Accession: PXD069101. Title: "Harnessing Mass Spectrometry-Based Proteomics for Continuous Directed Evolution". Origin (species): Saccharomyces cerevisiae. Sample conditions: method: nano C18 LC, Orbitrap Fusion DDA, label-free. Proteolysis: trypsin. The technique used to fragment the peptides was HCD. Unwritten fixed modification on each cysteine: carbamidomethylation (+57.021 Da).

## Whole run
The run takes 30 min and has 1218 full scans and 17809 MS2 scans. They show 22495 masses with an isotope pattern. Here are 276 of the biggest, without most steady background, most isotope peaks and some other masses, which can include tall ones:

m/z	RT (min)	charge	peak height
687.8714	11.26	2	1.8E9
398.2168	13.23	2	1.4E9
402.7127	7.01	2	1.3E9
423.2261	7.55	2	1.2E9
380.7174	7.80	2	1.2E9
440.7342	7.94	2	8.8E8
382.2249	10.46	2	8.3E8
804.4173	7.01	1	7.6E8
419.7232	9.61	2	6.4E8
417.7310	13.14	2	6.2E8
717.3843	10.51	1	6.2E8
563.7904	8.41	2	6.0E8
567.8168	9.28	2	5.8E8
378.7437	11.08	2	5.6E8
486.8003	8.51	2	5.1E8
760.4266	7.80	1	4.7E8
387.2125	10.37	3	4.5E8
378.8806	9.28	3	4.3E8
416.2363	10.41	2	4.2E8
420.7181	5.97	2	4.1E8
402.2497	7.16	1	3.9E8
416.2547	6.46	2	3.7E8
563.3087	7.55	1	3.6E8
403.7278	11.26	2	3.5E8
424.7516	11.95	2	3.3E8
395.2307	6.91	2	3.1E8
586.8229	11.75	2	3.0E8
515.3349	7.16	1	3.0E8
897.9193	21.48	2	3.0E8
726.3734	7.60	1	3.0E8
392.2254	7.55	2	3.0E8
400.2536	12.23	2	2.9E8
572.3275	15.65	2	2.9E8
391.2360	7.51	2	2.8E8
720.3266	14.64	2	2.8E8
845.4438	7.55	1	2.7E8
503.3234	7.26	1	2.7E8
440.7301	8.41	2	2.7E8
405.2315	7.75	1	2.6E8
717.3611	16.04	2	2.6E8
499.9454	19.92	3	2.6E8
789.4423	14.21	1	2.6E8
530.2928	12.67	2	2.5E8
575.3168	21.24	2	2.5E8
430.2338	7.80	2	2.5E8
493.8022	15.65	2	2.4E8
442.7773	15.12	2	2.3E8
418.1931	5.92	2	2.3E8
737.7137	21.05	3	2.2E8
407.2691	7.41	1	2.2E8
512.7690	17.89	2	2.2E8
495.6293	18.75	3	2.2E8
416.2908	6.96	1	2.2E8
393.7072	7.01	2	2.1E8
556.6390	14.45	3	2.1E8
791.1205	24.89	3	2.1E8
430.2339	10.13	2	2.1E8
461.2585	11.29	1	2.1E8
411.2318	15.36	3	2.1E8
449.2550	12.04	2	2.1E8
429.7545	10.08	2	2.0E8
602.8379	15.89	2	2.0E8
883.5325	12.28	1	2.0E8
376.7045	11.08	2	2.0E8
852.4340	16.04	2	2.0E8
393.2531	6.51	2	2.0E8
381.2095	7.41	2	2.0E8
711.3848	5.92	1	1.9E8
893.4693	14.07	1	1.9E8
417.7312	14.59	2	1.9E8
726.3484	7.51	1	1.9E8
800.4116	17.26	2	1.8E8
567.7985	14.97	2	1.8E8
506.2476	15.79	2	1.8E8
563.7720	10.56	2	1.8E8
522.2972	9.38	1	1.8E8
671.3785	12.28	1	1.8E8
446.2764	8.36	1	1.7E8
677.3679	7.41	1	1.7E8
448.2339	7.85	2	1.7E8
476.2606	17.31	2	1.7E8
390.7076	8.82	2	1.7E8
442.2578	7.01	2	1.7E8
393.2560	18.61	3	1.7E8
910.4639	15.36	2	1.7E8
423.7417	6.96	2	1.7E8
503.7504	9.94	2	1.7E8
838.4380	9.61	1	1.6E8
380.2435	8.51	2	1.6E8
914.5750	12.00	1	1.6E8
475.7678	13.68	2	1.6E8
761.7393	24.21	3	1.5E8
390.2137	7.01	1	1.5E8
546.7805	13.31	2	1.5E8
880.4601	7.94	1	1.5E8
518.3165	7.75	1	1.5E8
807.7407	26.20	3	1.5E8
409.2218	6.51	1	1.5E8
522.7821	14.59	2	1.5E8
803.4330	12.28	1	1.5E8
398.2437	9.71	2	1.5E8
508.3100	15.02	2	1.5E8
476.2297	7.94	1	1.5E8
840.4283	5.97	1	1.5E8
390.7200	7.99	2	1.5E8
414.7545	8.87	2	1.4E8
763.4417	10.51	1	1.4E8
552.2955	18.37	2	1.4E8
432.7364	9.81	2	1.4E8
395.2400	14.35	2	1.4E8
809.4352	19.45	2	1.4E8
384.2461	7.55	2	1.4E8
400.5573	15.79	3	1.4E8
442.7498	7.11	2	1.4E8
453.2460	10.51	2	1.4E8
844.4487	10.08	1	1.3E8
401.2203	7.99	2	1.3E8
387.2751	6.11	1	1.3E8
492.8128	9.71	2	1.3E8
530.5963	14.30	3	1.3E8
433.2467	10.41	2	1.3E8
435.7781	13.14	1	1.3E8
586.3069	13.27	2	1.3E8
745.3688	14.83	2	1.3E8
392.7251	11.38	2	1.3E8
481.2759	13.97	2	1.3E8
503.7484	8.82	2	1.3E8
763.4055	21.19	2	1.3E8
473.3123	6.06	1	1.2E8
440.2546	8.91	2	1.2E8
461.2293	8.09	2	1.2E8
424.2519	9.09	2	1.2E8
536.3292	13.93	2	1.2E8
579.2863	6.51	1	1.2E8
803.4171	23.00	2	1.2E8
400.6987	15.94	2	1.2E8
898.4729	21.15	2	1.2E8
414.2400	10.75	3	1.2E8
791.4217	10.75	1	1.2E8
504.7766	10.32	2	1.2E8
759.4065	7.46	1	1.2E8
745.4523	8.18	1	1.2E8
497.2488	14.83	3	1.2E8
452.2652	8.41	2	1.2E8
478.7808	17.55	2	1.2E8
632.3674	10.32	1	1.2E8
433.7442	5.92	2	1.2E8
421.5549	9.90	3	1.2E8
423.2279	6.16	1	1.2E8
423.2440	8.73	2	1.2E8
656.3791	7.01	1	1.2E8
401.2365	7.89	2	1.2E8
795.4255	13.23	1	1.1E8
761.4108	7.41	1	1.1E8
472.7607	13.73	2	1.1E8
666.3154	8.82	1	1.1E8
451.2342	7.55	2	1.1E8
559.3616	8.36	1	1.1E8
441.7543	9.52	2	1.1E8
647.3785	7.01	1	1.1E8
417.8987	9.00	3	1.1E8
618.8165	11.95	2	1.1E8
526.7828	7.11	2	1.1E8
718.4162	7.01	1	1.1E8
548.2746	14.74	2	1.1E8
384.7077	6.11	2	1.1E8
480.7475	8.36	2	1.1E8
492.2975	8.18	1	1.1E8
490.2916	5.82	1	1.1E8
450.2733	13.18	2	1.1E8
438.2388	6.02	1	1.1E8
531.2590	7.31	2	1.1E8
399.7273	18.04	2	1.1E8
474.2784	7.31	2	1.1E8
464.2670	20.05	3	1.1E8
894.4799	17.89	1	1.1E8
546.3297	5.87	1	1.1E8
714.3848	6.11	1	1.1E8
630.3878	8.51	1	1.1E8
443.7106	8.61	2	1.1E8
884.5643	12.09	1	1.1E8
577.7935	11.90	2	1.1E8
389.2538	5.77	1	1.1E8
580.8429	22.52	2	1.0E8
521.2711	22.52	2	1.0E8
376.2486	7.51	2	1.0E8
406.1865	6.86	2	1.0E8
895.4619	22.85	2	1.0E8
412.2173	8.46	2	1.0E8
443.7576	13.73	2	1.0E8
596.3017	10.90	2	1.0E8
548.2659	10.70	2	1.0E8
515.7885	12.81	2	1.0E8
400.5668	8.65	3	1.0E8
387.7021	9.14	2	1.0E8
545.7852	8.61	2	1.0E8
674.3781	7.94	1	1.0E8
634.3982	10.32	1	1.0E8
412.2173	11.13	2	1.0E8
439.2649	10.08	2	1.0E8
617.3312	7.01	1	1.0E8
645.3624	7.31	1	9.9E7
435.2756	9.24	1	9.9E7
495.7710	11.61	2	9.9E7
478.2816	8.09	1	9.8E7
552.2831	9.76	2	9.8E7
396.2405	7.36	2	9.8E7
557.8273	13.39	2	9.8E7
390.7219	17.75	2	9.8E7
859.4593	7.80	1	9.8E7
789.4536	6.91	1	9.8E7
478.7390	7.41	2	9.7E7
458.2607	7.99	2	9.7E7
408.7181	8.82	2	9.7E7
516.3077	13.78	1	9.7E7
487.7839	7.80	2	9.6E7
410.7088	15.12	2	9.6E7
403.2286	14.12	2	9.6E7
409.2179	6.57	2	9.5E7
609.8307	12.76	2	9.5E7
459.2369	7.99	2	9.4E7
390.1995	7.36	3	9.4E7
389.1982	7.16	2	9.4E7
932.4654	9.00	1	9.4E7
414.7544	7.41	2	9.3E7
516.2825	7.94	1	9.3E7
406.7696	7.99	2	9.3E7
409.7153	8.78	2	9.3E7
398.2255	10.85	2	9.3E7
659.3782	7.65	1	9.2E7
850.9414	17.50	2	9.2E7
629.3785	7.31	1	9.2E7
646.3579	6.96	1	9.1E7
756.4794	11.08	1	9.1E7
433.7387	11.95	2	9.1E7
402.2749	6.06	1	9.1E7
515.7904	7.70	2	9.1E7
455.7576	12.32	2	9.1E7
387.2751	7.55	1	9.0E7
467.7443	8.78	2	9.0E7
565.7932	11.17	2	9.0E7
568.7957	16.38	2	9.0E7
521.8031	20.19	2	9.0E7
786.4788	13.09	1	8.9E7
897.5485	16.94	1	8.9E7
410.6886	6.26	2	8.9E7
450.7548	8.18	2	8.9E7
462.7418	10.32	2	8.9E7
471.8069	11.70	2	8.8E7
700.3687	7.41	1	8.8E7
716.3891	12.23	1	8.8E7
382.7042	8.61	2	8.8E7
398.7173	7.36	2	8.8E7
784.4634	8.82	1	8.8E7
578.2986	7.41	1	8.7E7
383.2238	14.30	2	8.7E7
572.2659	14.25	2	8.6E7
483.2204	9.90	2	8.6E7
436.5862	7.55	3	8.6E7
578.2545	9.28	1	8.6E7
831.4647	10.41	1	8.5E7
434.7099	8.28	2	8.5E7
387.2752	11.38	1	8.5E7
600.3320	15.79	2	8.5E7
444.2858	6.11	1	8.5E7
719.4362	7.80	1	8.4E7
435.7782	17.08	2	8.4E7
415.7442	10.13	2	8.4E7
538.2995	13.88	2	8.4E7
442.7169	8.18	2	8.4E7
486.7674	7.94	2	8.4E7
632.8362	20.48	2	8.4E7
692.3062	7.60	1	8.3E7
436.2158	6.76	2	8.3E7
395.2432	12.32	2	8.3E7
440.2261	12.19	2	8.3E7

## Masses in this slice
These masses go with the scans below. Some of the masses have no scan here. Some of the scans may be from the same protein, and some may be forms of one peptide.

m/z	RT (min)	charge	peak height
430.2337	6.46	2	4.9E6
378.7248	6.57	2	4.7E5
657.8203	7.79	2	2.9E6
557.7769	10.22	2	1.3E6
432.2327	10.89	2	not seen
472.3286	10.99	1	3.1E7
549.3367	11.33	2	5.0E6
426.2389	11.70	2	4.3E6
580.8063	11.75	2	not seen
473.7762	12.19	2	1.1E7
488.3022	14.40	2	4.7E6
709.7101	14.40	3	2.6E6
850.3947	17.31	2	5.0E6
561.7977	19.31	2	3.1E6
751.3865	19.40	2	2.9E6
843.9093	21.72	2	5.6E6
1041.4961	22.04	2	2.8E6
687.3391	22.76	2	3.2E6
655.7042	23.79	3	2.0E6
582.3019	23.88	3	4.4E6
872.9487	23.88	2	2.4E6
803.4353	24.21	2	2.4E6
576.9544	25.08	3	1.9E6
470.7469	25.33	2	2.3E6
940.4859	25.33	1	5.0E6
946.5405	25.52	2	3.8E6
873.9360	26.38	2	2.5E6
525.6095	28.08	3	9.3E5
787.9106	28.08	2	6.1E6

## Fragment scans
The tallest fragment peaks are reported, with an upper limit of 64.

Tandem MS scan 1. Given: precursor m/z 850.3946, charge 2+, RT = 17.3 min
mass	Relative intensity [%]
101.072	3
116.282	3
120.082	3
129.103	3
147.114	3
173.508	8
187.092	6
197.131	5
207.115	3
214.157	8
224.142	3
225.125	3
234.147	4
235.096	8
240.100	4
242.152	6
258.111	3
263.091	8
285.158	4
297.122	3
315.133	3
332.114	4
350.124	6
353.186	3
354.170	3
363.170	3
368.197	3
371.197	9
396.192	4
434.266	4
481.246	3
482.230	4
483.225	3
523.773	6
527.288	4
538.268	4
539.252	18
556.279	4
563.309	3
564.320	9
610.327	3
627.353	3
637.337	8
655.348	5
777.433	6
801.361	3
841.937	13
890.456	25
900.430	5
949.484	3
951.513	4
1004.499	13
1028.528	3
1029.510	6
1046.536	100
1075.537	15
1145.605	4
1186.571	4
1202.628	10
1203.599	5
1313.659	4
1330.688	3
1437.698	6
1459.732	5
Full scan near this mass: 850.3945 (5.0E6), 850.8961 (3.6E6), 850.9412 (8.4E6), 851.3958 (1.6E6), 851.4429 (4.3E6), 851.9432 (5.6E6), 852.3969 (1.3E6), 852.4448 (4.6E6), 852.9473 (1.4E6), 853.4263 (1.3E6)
Labelled peaks:
m/z 147.114: y1
m/z 234.147: y2
m/z 434.266: y4
m/z 563.309: y5
m/z 890.456: y8
m/z 1004.499: y9
m/z 1075.537: y10
m/z 538.268: y10²⁺
m/z 1203.599: y11
m/z 1437.698: y13
m/z 263.091: b2
m/z 350.124: b3
m/z 129.103: y1-H2O
m/z 1186.571: y11-NH3
m/z 332.114: b3-H2O
m/z 235.096: a2
m/z 363.170: internal SFQ
m/z 101.072: immonium Q
m/z 120.082: immonium F
Interpretation: MMSFQANPTEESISK (confident)

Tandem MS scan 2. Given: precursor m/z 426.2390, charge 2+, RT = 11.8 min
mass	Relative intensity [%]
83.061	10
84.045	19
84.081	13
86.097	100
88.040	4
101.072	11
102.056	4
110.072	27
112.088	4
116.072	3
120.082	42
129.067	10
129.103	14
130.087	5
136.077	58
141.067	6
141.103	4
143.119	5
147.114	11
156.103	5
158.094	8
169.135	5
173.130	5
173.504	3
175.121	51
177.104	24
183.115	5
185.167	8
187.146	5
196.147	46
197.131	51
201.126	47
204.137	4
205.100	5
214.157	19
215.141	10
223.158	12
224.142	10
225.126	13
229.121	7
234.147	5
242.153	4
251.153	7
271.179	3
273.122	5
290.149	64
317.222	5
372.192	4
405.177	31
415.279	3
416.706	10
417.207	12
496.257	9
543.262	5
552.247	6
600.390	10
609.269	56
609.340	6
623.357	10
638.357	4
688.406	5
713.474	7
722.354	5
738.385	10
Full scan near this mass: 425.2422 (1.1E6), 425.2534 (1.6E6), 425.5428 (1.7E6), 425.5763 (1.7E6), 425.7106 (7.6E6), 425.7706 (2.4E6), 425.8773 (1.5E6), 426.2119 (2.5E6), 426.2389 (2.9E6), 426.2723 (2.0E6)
Labelled peaks:
m/z 175.121: y1
m/z 623.357: y5
m/z 738.385: y6
m/z 229.121: b2
m/z 158.094: y1-NH3
m/z 271.179: y2-NH3
m/z 201.126: a2
m/z 86.097: immonium L/I
m/z 88.040: immonium D
m/z 112.088: immonium R-NH3
m/z 136.077: immonium Y
Interpretation: IDATYIR (probable)

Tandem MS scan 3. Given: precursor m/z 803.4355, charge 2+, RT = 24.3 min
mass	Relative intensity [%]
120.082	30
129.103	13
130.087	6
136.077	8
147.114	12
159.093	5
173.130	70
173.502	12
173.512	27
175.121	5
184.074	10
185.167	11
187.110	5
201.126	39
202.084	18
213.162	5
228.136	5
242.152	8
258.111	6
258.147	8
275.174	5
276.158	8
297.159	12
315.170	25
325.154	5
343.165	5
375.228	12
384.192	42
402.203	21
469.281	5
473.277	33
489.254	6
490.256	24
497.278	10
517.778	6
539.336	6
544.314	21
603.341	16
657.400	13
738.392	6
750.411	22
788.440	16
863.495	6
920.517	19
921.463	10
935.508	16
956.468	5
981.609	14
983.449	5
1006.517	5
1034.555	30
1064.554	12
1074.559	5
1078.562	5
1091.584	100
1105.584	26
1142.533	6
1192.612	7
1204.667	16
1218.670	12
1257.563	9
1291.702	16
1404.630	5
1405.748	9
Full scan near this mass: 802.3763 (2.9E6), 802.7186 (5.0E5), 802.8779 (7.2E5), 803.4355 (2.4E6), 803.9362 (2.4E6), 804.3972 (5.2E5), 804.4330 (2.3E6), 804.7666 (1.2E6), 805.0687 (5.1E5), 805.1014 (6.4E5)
Labelled peaks:
m/z 147.114: y1
m/z 276.158: y2
m/z 375.228: y3
m/z 490.256: y4
m/z 603.341: y5
m/z 750.411: y6
m/z 863.495: y7
m/z 920.517: y8
m/z 1034.555: y9
m/z 1091.584: y10
m/z 1204.667: y11
m/z 1291.702: y12
m/z 1405.748: y13
m/z 201.126: b2
m/z 315.170: b3
m/z 402.203: b4
m/z 129.103: y1-H2O
m/z 130.087: y1-NH3
m/z 258.147: y2-H2O
m/z 1074.559: y10-NH3
m/z 297.159: b3-H2O
m/z 384.192: b4-H2O
m/z 497.278: b5-H2O
m/z 173.130: a2
m/z 184.074: internal NS-H2O
m/z 202.084: internal NS
m/z 228.136: internal IN
m/z 120.082: immonium F
Interpretation: SINSIGNGLFIDVEK (confident)

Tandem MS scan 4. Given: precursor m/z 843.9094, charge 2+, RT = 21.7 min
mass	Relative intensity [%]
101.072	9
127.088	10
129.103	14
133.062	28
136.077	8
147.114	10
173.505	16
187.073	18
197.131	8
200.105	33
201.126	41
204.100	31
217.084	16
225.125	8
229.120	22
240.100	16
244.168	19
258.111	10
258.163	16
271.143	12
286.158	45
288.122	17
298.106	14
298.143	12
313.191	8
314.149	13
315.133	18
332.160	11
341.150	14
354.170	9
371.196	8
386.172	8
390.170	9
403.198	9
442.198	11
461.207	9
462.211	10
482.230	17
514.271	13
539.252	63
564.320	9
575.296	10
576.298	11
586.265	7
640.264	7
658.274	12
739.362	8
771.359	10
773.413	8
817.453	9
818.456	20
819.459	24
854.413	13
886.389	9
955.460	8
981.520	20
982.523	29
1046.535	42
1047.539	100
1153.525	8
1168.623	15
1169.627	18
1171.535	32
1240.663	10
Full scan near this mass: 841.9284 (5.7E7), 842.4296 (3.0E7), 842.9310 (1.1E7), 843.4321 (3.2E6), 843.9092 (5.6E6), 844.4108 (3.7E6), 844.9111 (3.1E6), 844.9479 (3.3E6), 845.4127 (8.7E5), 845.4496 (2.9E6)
Labelled peaks:
m/z 133.062: y1
m/z 204.100: y2
m/z 332.160: y3
m/z 403.198: y4
m/z 286.158: b2
m/z 514.271: b4
m/z 854.413: b7
m/z 955.460: b8
m/z 1171.535: b10
m/z 187.073: y2-NH3
m/z 314.149: y3-H2O
m/z 315.133: y3-NH3
m/z 386.172: y4-NH3
m/z 1153.525: b10-H2O
m/z 258.163: a2
m/z 271.143: internal AQA
m/z 313.191: internal IAQ
m/z 341.150: internal PNE
m/z 442.198: internal PNET
m/z 658.274: internal PNETSE
m/z 101.072: immonium Q
Interpretation: VWLDPNETSEIAQAN (confident)

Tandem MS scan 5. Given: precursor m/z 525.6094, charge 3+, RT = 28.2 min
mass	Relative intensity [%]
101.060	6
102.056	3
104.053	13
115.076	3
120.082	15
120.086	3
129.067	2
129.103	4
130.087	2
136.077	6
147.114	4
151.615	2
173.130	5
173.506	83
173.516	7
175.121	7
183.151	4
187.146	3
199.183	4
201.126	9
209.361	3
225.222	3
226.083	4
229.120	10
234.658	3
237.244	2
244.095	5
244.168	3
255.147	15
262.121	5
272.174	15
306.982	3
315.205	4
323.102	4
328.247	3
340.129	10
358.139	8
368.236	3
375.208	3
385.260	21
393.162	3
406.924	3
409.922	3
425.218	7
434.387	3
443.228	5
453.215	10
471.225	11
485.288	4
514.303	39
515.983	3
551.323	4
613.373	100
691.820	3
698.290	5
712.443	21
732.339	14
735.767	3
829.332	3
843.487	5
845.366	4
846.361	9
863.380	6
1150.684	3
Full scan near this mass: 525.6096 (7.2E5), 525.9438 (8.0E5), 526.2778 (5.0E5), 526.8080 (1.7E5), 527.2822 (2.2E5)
Labelled peaks:
m/z 175.121: y1
m/z 272.174: y2
m/z 385.260: y3
m/z 514.303: y4
m/z 613.373: y5
m/z 712.443: y6
m/z 843.487: y7
m/z 244.095: b2
m/z 358.139: b3
m/z 471.225: b4
m/z 732.339: b6
m/z 863.380: b7
m/z 255.147: y2-NH3
m/z 368.236: y3-NH3
m/z 226.083: b2-H2O
m/z 340.129: b3-H2O
m/z 453.215: b4-H2O
m/z 845.366: b7-H2O
m/z 846.361: b7-NH3
m/z 102.056: a1
m/z 443.228: a4
m/z 201.126: internal VE-CO
m/z 229.120: internal VE
m/z 262.121: internal FN
m/z 375.208: internal NIF
m/z 393.162: internal FNM
m/z 104.053: immonium M
m/z 120.082: immonium F
Interpretation: ENNIFNMVVEIPR (confident)

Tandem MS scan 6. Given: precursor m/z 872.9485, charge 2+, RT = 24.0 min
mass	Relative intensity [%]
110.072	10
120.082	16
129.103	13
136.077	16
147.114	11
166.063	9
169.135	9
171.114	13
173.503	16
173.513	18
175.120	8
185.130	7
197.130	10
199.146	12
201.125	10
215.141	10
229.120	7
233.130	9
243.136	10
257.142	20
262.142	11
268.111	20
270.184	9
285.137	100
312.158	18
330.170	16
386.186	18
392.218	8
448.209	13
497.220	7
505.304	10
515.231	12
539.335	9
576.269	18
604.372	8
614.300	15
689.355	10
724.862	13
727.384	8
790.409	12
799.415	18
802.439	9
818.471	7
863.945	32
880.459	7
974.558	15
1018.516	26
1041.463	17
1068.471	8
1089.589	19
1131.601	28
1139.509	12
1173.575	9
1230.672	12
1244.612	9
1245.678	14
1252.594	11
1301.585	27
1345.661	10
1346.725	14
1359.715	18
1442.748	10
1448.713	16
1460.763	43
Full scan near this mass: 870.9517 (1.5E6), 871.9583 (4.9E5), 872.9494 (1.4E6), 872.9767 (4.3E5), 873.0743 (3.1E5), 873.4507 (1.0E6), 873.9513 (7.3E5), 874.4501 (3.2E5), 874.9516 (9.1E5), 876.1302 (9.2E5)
Labelled peaks:
m/z 147.114: y1
m/z 262.142: y2
m/z 448.209: y4
m/z 576.269: y5
m/z 689.355: y6
m/z 802.439: y7
m/z 1018.516: y9
m/z 1131.601: y10
m/z 1230.672: y11
m/z 1359.715: y12
m/z 1460.763: y13
m/z 799.415: y14²⁺
m/z 285.137: b2
m/z 386.186: b3
m/z 515.231: b4
m/z 614.300: b5
m/z 727.384: b6
m/z 129.103: y1-H2O
m/z 1442.748: y13-H2O
m/z 790.409: y14-H2O²⁺
m/z 497.220: b4-H2O
m/z 257.142: a2
m/z 863.945: p-H2O²⁺
m/z 201.125: internal LS
m/z 215.141: internal EL-CO
m/z 229.120: internal EV
m/z 243.136: internal EL
m/z 312.158: internal TEV-H2O
m/z 330.170: internal TEV
m/z 110.072: immonium H
m/z 120.082: immonium F
Interpretation: FHTEVLSELLQADDK (confident)

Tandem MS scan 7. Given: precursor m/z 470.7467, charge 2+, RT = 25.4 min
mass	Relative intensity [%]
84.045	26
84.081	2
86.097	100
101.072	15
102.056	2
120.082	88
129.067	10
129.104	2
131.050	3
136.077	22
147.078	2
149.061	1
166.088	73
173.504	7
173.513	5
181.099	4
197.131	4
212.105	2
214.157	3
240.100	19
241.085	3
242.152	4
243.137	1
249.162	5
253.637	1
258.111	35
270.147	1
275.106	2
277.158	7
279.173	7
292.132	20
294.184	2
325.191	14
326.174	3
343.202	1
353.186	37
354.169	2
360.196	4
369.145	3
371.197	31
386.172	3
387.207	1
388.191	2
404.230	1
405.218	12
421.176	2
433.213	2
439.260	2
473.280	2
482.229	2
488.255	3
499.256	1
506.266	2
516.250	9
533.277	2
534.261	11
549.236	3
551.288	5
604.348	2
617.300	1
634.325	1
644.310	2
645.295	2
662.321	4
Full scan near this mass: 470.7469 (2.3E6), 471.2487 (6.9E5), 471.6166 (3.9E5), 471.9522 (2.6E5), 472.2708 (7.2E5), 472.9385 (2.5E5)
Labelled peaks:
m/z 166.088: y1
m/z 279.173: y2
m/z 258.111: b2
m/z 371.197: b3
m/z 534.261: b4
m/z 662.321: b5
m/z 240.100: b2-H2O
m/z 241.085: b2-NH3
m/z 353.186: b3-H2O
m/z 354.169: b3-NH3
m/z 516.250: b4-H2O
m/z 644.310: b5-H2O
m/z 645.295: b5-NH3
m/z 102.056: a1
m/z 343.202: a3
m/z 506.266: a4
m/z 634.325: a5
m/z 214.157: internal QI-CO
m/z 242.152: internal QI
m/z 249.162: internal IY-CO
m/z 277.158: internal IY
m/z 292.132: internal YQ
m/z 405.218: internal QIY
m/z 533.277: internal QIYQ
m/z 84.045: immonium E-H2O
m/z 86.097: immonium L/I
m/z 101.072: immonium Q
m/z 120.082: immonium F
m/z 136.077: immonium Y
Interpretation: EQIYQIF (probable)

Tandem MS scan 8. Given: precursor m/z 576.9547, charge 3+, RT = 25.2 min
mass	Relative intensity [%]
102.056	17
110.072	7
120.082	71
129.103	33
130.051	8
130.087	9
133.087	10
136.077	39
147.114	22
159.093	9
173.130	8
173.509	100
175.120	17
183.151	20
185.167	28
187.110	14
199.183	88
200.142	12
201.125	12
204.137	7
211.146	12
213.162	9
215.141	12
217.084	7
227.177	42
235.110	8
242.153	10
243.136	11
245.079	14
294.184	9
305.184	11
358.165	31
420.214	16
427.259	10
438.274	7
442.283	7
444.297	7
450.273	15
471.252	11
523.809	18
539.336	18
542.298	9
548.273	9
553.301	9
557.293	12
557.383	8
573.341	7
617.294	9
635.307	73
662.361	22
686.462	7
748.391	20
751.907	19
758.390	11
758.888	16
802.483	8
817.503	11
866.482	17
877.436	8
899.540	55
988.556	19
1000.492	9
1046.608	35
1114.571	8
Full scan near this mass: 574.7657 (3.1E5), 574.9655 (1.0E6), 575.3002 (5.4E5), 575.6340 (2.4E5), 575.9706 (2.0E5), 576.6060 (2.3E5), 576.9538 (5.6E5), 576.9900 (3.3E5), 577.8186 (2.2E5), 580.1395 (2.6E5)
Labelled peaks:
m/z 147.114: y1
m/z 204.137: y2
m/z 305.184: y3
m/z 420.214: y4
m/z 548.273: y5
m/z 635.307: y6
m/z 748.391: y7
m/z 877.436: y8
m/z 227.177: b2
m/z 427.259: b4
m/z 129.103: y1-H2O
m/z 130.087: y1-NH3
m/z 187.110: y2-NH3
m/z 617.294: y6-H2O
m/z 199.183: a2
m/z 358.165: internal DEI
m/z 102.056: immonium E
m/z 120.082: immonium F
m/z 136.077: immonium Y
Interpretation: LLEAYFDEISQDTGK (confident)

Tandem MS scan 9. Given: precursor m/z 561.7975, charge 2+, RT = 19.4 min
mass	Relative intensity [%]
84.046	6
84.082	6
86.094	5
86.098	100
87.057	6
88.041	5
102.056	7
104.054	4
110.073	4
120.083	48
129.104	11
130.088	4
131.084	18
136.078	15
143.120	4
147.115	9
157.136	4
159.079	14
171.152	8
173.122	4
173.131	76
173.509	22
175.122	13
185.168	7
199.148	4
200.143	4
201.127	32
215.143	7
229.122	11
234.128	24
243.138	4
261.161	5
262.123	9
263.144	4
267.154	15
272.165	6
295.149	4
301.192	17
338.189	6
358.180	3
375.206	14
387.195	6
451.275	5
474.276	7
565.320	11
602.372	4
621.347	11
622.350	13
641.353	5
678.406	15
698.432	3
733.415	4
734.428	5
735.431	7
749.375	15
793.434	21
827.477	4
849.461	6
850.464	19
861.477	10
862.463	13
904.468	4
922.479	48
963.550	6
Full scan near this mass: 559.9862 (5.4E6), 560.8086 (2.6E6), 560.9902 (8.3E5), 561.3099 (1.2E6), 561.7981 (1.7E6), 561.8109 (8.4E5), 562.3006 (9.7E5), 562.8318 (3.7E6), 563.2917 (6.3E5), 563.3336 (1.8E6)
Labelled peaks:
m/z 175.122: y1
m/z 338.189: y2
m/z 451.275: y3
m/z 565.320: y4
m/z 678.406: y5
m/z 793.434: y6
m/z 922.479: y7
m/z 201.127: b2
m/z 904.468: y7-H2O
m/z 173.131: a2
m/z 215.143: internal LE-CO
m/z 229.122: internal DL
m/z 243.138: internal LE
m/z 84.046: immonium E-H2O
m/z 86.098: immonium L/I
m/z 87.057: immonium N
m/z 88.041: immonium D
m/z 102.056: immonium E
m/z 136.078: immonium Y
Interpretation: SLEDLNLYR (confident)

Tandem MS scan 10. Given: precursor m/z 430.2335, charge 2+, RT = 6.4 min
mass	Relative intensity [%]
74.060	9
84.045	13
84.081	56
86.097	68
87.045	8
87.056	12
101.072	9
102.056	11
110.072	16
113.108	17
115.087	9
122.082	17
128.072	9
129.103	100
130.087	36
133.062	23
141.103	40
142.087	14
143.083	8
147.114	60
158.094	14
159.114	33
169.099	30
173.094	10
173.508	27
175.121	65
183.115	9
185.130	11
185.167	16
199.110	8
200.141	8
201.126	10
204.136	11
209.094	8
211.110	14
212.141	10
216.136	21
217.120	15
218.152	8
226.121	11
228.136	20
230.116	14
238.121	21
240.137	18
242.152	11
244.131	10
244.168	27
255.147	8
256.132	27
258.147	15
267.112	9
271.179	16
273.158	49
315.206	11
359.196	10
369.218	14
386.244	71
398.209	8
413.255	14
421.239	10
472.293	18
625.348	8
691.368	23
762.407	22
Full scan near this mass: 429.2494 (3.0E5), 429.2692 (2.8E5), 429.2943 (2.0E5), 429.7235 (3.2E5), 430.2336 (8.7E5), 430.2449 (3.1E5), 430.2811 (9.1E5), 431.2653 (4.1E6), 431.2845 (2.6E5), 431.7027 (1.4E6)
Labelled peaks:
m/z 147.114: y1
m/z 691.368: y7
m/z 762.407: y8
m/z 169.099: b2
m/z 240.137: b3
m/z 129.103: y1-H2O
m/z 130.087: y1-NH3
m/z 258.147: y2-H2O
m/z 141.103: a2
m/z 212.141: a3
m/z 74.060: immonium T
m/z 84.045: immonium E-H2O
m/z 84.081: immonium K-NH3
m/z 102.056: immonium E
Interpretation: PAAATTAEK (probable)

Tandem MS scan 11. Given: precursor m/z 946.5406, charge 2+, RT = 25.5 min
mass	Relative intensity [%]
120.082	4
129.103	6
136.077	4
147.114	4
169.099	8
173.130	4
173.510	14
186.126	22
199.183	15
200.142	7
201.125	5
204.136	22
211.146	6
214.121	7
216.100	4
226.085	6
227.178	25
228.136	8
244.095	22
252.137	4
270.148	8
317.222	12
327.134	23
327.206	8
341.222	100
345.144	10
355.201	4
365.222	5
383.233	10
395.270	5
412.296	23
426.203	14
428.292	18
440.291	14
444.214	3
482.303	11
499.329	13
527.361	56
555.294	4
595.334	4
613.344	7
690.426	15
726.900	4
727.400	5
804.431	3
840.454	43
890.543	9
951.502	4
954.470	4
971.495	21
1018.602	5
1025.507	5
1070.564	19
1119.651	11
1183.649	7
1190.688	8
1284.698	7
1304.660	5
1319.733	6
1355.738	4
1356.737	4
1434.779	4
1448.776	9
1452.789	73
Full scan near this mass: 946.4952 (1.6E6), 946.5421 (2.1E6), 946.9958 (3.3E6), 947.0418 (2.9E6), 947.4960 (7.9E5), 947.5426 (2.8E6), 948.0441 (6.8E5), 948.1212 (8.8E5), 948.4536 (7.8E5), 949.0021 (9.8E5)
Labelled peaks:
m/z 147.114: y1
m/z 428.292: y4
m/z 499.329: y5
m/z 840.454: y8
m/z 971.495: y9
m/z 1070.564: y10
m/z 1183.649: y11
m/z 1284.698: y12
m/z 1355.738: y13
m/z 1452.789: y14
m/z 726.900: y14²⁺
m/z 227.178: b2
m/z 341.222: b3
m/z 440.291: b4
m/z 129.103: y1-H2O
m/z 482.303: y5-NH3
m/z 954.470: y9-NH3
m/z 1434.779: y14-H2O
m/z 199.183: a2
m/z 412.296: a4
m/z 169.099: internal PA
m/z 186.126: internal NV-CO
m/z 200.142: internal LN-CO
m/z 214.121: internal NV
m/z 228.136: internal LN
m/z 252.137: internal PAT-H2O
m/z 270.148: internal PAT
m/z 327.206: internal LNV
m/z 383.233: internal PATI
m/z 613.344: internal PATIVM
m/z 727.400: y14²⁺ iso1
m/z 1356.737: y13 iso1
Interpretation: LLNVPATIVMPEDAPALK (confident)

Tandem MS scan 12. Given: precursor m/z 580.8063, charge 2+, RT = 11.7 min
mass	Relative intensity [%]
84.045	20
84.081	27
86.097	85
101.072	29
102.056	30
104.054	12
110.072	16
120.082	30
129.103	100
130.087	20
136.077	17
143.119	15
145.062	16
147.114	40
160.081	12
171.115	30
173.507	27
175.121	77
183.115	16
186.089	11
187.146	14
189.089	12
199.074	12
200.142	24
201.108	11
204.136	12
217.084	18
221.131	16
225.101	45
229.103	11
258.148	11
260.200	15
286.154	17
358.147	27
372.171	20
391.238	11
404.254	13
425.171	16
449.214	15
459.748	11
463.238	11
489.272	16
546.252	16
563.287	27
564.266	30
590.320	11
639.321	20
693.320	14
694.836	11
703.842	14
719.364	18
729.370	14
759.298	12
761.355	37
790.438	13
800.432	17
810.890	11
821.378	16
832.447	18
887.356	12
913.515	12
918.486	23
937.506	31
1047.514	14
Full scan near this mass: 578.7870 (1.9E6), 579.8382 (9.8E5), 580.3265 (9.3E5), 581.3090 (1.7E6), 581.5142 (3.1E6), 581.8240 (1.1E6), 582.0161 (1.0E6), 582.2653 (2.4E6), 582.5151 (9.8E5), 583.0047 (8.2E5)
Labelled peaks:
m/z 147.114: y1
m/z 260.200: y2
m/z 489.272: y4
m/z 129.103: y1-H2O
m/z 130.087: y1-NH3
m/z 102.056: a1
m/z 217.084: a2
m/z 84.045: immonium E-H2O
m/z 84.081: immonium K-NH3
m/z 86.097: immonium L/I
Interpretation: EDKIWNDLK (probable)

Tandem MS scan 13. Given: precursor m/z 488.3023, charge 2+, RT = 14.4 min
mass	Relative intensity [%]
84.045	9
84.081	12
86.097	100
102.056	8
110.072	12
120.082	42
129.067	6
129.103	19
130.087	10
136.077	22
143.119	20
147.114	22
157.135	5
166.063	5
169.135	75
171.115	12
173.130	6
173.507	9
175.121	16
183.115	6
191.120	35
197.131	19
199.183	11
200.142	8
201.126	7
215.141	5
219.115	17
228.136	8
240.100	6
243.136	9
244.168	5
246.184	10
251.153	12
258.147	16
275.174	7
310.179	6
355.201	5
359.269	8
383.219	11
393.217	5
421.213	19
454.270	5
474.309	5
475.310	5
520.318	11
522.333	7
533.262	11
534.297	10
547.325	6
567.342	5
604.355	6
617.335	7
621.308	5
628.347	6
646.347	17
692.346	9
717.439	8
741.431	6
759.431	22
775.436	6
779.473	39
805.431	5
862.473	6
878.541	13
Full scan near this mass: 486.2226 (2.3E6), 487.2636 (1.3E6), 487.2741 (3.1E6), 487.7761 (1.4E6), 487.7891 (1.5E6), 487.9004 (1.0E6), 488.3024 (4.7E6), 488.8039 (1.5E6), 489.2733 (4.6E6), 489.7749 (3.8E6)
Labelled peaks:
m/z 147.114: y1
m/z 246.184: y2
m/z 359.269: y3
m/z 522.333: y4
m/z 779.473: y7
m/z 878.541: y8
m/z 197.131: b2
m/z 355.201: b4
m/z 454.270: b5
m/z 617.335: b6
m/z 129.103: y1-H2O
m/z 130.087: y1-NH3
m/z 169.135: a2
m/z 258.147: internal VSA
m/z 421.213: internal SAVY
m/z 84.081: immonium K-NH3
m/z 86.097: immonium L/I
m/z 136.077: immonium Y
Interpretation: PVSAVYIVK (confident)

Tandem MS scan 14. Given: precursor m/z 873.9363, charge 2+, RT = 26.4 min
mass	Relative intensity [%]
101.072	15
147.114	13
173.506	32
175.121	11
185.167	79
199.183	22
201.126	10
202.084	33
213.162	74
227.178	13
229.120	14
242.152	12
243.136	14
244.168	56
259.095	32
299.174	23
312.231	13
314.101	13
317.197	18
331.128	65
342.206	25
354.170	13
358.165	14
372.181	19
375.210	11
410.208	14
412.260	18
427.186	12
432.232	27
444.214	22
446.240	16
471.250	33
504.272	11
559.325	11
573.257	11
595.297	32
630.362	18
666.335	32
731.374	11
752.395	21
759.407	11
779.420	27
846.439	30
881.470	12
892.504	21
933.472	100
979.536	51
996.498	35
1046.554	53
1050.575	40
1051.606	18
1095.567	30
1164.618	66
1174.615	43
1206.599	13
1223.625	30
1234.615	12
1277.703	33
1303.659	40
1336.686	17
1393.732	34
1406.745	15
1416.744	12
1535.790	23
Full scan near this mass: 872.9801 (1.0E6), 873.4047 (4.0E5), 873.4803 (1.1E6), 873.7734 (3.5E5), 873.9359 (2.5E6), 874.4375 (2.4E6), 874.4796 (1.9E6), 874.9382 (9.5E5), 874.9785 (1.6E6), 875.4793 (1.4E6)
Labelled peaks: no ion series assigned
Interpretation: unknown

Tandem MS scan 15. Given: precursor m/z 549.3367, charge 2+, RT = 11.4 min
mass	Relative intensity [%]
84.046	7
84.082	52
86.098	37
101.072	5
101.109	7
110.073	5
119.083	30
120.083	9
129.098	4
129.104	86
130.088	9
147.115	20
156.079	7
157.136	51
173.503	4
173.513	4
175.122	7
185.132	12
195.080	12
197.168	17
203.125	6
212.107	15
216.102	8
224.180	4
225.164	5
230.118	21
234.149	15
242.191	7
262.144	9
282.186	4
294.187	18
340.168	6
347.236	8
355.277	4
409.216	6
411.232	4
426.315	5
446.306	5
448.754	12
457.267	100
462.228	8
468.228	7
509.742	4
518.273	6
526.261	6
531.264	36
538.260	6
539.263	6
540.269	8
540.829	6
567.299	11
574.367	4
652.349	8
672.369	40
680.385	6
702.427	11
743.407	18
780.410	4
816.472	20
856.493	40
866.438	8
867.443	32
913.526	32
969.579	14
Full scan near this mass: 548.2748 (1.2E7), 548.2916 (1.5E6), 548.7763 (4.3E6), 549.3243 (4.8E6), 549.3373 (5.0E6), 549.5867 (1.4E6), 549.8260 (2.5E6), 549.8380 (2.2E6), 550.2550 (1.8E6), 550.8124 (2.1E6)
Labelled peaks:
m/z 147.115: y1
m/z 262.144: y2
m/z 462.228: y4
m/z 672.369: y6
m/z 743.407: y7
m/z 856.493: y8
m/z 969.579: y9
m/z 242.191: b2
m/z 355.277: b3
m/z 426.315: b4
m/z 129.104: y1-H2O
m/z 130.088: y1-NH3
m/z 224.180: b2-H2O
m/z 225.164: b2-NH3
m/z 101.109: a1
m/z 540.829: p-NH3²⁺
m/z 282.186: internal LAP
m/z 411.232: internal PLAE
m/z 526.261: internal PLAED
m/z 84.046: immonium E-H2O
m/z 84.082: immonium K-NH3
m/z 86.098: immonium L/I
Interpretation: KILAPLAEDK (confident)

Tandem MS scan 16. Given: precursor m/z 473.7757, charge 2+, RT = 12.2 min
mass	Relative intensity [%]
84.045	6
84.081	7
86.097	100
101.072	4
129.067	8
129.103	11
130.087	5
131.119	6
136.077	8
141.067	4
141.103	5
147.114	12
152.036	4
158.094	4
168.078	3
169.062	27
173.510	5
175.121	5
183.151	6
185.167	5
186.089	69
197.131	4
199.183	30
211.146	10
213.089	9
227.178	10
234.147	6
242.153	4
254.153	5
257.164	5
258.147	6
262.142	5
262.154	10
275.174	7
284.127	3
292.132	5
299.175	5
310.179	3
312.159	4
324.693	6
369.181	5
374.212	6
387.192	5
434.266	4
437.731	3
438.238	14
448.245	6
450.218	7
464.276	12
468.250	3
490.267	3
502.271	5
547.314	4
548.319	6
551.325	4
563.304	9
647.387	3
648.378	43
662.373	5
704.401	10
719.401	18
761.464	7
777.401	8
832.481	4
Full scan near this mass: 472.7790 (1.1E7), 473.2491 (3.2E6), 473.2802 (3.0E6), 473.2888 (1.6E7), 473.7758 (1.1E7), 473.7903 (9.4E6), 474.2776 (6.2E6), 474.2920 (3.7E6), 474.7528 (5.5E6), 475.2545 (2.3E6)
Labelled peaks:
m/z 147.114: y1
m/z 275.174: y2
m/z 438.238: y3
m/z 551.325: y4
m/z 648.378: y5
m/z 324.693: y5²⁺
m/z 761.464: y6
m/z 186.089: b2
m/z 299.175: b3
m/z 129.103: y1-H2O
m/z 130.087: y1-NH3
m/z 257.164: y2-H2O
m/z 258.147: y2-NH3
m/z 168.078: b2-H2O
m/z 169.062: b2-NH3
m/z 158.094: a2
m/z 183.151: internal IP-CO
m/z 211.146: internal IP
m/z 242.153: internal QI
m/z 292.132: internal YQ
m/z 374.212: internal PLY
m/z 502.271: internal PLYQ
m/z 84.045: immonium Q-NH3
m/z 84.081: immonium K-NH3
m/z 86.097: immonium L/I
m/z 101.072: immonium Q
m/z 136.077: immonium Y
Interpretation: GQIPLYQK (confident)

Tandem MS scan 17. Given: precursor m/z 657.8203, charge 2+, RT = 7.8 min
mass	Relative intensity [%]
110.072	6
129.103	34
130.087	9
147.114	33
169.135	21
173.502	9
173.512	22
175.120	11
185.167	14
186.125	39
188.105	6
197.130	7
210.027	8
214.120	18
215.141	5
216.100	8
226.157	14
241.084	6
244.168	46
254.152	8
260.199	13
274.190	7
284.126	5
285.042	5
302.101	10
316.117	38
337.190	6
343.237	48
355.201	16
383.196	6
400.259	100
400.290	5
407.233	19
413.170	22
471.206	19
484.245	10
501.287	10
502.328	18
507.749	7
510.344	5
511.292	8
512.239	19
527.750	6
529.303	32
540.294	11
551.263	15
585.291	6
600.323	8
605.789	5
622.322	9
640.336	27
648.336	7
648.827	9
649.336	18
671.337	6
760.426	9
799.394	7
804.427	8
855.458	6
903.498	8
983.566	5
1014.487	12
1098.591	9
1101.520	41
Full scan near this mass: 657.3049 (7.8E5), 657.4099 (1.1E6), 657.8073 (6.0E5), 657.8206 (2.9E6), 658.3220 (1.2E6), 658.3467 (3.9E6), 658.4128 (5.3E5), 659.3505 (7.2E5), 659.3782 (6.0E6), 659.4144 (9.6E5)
Labelled peaks:
m/z 175.120: y1
m/z 274.190: y2
m/z 540.294: y4
m/z 671.337: y5
m/z 799.394: y6
m/z 1014.487: y8
m/z 507.749: y8²⁺
m/z 1101.520: y9
m/z 551.263: y9²⁺
m/z 214.120: b2
m/z 284.126: b3-NH3
m/z 186.125: a2
m/z 110.072: immonium H
Interpretation: NVSSQQMHEVR (confident)

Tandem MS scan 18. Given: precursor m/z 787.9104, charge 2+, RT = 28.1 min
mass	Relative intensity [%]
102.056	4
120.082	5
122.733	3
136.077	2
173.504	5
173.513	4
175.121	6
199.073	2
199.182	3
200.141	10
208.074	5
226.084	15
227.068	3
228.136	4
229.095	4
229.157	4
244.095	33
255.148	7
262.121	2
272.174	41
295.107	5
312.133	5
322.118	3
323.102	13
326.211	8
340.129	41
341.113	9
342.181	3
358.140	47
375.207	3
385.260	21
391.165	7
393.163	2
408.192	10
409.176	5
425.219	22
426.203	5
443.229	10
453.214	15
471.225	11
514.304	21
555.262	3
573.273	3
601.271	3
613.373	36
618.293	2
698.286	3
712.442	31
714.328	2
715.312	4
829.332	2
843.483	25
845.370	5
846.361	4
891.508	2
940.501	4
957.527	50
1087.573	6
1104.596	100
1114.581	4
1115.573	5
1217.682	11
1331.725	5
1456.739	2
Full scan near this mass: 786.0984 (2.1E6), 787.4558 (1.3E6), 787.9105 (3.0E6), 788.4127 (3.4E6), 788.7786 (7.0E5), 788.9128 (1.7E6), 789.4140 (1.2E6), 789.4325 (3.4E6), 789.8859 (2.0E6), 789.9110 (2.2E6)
Same neutral mass as scan 5, at another charge and at about the same time. Shared peaks include that scan's b4, y1, y2, y3, y4, y5, y6 and y7.
Labelled peaks:
m/z 175.121: y1
m/z 272.174: y2
m/z 385.260: y3
m/z 514.304: y4
m/z 613.373: y5
m/z 712.442: y6
m/z 843.483: y7
m/z 957.527: y8
m/z 1104.596: y9
m/z 1217.682: y10
m/z 1331.725: y11
m/z 244.095: b2
m/z 358.140: b3
m/z 471.225: b4
m/z 618.293: b5
m/z 255.148: y2-NH3
m/z 940.501: y8-NH3
m/z 1087.573: y9-NH3
m/z 226.084: b2-H2O
m/z 227.068: b2-NH3
m/z 340.129: b3-H2O
m/z 341.113: b3-NH3
m/z 453.214: b4-H2O
m/z 601.271: b5-NH3
m/z 714.328: b6-H2O
m/z 715.312: b6-NH3
m/z 845.370: b7-H2O
m/z 846.361: b7-NH3
m/z 102.056: a1
m/z 443.229: a4
m/z 200.141: internal NI-CO
m/z 228.136: internal NI
m/z 229.095: internal NN
m/z 262.121: internal FN
m/z 342.181: internal NNI
m/z 375.207: internal NIF
m/z 393.163: internal FNM
m/z 120.082: immonium F
Interpretation: ENNIFNMVVEIPR (confident)

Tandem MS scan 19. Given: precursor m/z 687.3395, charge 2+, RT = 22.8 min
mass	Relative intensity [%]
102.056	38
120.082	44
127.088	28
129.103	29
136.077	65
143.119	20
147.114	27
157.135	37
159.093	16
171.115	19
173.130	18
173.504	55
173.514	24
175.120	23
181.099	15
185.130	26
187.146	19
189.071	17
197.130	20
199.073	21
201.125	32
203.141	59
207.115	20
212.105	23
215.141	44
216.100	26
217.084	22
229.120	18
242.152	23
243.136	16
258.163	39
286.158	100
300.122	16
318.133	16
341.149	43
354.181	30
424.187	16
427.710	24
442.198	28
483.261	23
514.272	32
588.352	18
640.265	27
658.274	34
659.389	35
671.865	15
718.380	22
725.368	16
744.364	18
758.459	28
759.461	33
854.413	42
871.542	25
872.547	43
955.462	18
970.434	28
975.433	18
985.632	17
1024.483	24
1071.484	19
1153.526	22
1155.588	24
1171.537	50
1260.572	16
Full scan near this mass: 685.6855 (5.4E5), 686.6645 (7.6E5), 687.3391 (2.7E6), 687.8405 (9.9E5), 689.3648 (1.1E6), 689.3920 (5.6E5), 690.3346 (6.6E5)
Compared with scan 4, this peptide measures about 313.14 Da lighter. Shared peaks include scan 4's b2, b4, b7, b8 and b10.
Labelled peaks:
m/z 203.141: y2
m/z 975.433: y9
m/z 286.158: b2
m/z 514.272: b4
m/z 725.368: b6
m/z 854.413: b7
m/z 955.462: b8
m/z 1171.537: b10
m/z 185.130: y2-H2O
m/z 1024.483: b9-H2O
m/z 1153.526: b10-H2O
m/z 258.163: a2
m/z 300.122: internal ETS-H2O
m/z 318.133: internal ETS
m/z 341.149: internal PNE
m/z 442.198: internal PNET
m/z 658.274: internal PNETSE
m/z 102.056: immonium E
m/z 159.093: immonium W
Interpretation: VWLDPNETSEIA (confident)

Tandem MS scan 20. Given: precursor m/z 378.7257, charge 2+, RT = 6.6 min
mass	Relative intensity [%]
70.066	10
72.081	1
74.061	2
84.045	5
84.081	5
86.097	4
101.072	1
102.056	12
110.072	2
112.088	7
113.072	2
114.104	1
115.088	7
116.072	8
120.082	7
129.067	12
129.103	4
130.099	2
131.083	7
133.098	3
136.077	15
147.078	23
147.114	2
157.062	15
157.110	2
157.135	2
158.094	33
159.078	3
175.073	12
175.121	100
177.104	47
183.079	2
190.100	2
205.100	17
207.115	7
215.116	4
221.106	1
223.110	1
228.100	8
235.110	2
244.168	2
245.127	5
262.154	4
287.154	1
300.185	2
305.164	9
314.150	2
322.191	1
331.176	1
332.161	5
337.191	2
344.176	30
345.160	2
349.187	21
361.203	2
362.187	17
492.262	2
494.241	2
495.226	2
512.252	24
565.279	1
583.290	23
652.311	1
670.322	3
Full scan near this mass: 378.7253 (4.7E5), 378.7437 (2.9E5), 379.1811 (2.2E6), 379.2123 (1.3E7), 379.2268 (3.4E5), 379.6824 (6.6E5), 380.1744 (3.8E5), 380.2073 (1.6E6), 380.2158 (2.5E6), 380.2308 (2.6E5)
Labelled peaks: no ion series assigned
Interpretation: not identified

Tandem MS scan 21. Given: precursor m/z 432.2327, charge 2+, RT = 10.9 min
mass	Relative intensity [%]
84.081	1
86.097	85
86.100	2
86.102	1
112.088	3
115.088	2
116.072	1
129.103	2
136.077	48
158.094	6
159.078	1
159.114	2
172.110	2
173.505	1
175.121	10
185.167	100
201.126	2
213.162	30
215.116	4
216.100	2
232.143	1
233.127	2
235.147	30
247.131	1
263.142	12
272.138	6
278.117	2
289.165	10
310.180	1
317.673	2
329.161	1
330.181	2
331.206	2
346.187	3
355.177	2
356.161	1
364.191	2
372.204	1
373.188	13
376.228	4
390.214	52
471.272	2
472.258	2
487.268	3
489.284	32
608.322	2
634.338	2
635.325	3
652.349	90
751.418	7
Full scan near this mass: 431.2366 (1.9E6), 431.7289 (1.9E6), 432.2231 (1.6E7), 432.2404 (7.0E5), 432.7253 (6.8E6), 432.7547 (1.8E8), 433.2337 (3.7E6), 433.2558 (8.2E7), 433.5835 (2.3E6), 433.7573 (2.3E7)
Labelled peaks:
m/z 175.121: y1
m/z 232.143: y2
m/z 346.187: y3
m/z 390.214: b3
m/z 158.094: y1-NH3
m/z 215.116: y2-NH3
m/z 329.161: y3-NH3
m/z 372.204: b3-H2O
m/z 373.188: b3-NH3
m/z 84.081: immonium K-NH3
m/z 112.088: immonium R-NH3
Interpretation: KNFQNGR (possible)

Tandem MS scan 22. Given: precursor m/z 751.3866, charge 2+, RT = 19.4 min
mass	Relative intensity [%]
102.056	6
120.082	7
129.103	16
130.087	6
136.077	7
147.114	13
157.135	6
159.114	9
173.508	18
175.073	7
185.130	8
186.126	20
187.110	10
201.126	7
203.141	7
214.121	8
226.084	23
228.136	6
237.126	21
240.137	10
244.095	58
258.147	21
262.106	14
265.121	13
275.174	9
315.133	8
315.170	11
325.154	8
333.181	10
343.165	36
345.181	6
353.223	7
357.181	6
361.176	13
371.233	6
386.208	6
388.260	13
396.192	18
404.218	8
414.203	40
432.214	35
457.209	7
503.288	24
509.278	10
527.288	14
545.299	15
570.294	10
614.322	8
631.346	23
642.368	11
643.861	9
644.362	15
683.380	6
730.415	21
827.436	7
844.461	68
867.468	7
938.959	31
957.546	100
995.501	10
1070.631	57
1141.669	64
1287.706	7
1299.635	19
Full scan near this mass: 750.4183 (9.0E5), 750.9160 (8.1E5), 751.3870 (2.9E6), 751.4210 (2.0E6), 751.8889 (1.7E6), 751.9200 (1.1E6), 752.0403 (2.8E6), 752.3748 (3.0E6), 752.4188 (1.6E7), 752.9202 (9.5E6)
Labelled peaks: no ion series assigned
Interpretation: no reliable match

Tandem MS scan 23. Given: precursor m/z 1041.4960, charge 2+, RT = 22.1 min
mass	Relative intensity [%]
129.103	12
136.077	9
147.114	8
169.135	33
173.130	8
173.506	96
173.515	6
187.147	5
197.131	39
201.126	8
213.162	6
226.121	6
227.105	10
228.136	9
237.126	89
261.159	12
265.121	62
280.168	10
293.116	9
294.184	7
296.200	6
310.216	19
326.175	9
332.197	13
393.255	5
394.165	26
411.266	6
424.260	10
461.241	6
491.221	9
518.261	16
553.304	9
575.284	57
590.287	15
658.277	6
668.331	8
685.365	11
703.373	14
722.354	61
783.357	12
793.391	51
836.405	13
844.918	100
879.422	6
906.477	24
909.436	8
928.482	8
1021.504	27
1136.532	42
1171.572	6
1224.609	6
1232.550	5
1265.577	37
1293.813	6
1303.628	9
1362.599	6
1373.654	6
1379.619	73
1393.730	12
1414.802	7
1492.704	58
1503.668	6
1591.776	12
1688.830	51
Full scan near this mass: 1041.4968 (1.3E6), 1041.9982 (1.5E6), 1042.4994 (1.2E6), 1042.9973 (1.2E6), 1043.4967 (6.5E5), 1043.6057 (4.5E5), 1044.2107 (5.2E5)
Labelled peaks:
m/z 147.114: y1
m/z 261.159: y2
m/z 332.197: y3
m/z 461.241: y4
m/z 518.261: y5
m/z 575.284: y6
m/z 722.354: y7
m/z 793.391: y8
m/z 906.477: y9
m/z 1021.504: y10
m/z 1136.532: y11
m/z 1265.577: y12
m/z 1379.619: y13
m/z 1492.704: y14
m/z 1591.776: y15
m/z 1688.830: y16
m/z 844.918: y16²⁺
m/z 909.436: y17²⁺
m/z 265.121: b2
m/z 394.165: b3
m/z 491.221: b4
m/z 590.287: b5
m/z 703.373: b6
m/z 129.103: y1-H2O
m/z 1362.599: y13-NH3
m/z 836.405: y16-NH3²⁺
m/z 685.365: b6-H2O
m/z 237.126: a2
m/z 169.135: internal PV-CO
m/z 197.131: internal PV
m/z 213.162: internal VL
m/z 227.105: internal EP
m/z 228.136: internal LN
m/z 293.116: internal YE
m/z 310.216: internal PVL
m/z 326.175: internal EPV
m/z 424.260: internal PVLN
m/z 553.304: internal PVLNE
m/z 668.331: internal PVLNED
m/z 136.077: immonium Y
Interpretation: TYEPVLNEDDLAFGGEANK (confident)

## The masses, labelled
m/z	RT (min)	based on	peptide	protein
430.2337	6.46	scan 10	PAAATTAEK	YCP4
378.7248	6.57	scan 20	unlabelled	-
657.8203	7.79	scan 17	NVSSQQMHEVR	RPP0
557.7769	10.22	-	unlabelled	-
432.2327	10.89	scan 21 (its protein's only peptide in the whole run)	KNFQNGR (uncertain)	IMP1, if the peptide is right (rests on one peptide)
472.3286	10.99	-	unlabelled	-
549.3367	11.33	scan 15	KILAPLAEDK	HOM2
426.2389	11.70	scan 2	IDATYIR	SDS22
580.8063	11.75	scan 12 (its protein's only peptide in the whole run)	EDKIWNDLK	VPS33 (rests on one peptide)
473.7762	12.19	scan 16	GQIPLYQK	SUP45
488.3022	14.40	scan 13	PVSAVYIVK	LSC2
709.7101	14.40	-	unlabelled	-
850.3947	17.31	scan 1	MMSFQANPTEESISK	RPB5
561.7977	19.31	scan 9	SLEDLNLYR	SDS22
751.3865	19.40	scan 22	unlabelled	-
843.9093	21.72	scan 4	VWLDPNETSEIAQAN	RPL19A
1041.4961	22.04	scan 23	TYEPVLNEDDLAFGGEANK	RPN5
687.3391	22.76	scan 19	VWLDPNETSEIA	RPL19A
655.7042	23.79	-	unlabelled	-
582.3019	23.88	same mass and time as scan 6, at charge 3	FHTEVLSELLQADDK	SUP45
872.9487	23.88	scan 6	FHTEVLSELLQADDK	SUP45
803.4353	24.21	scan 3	SINSIGNGLFIDVEK	URA1
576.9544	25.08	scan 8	LLEAYFDEISQDTGK	SUP45
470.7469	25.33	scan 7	EQIYQIF	TIF1
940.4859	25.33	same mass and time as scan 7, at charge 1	EQIYQIF	TIF1
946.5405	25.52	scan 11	LLNVPATIVMPEDAPALK	SRY1
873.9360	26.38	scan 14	unlabelled	-
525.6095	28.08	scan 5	ENNIFNMVVEIPR	IPP1
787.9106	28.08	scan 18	ENNIFNMVVEIPR	IPP1

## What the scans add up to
- Scans 2 and 9: 2 peptides of Protein phosphatase 1 regulatory subunit SDS22 (SDS22, P36047). These scans cover residues 56-64 and 331-337 of its 338 residues.
- Scans 4 and 19: 2 peptides of Large ribosomal subunit protein eL19A (RPL19A, P0CX82). These scans cover residues 22-36 of its 189 residues.
- Scans 6, 8 and 16: 3 peptides of Eukaryotic peptide chain release factor subunit 1 (SUP45, P12385). These scans cover residues 40-47, 128-142 and 283-297 of its 437 residues.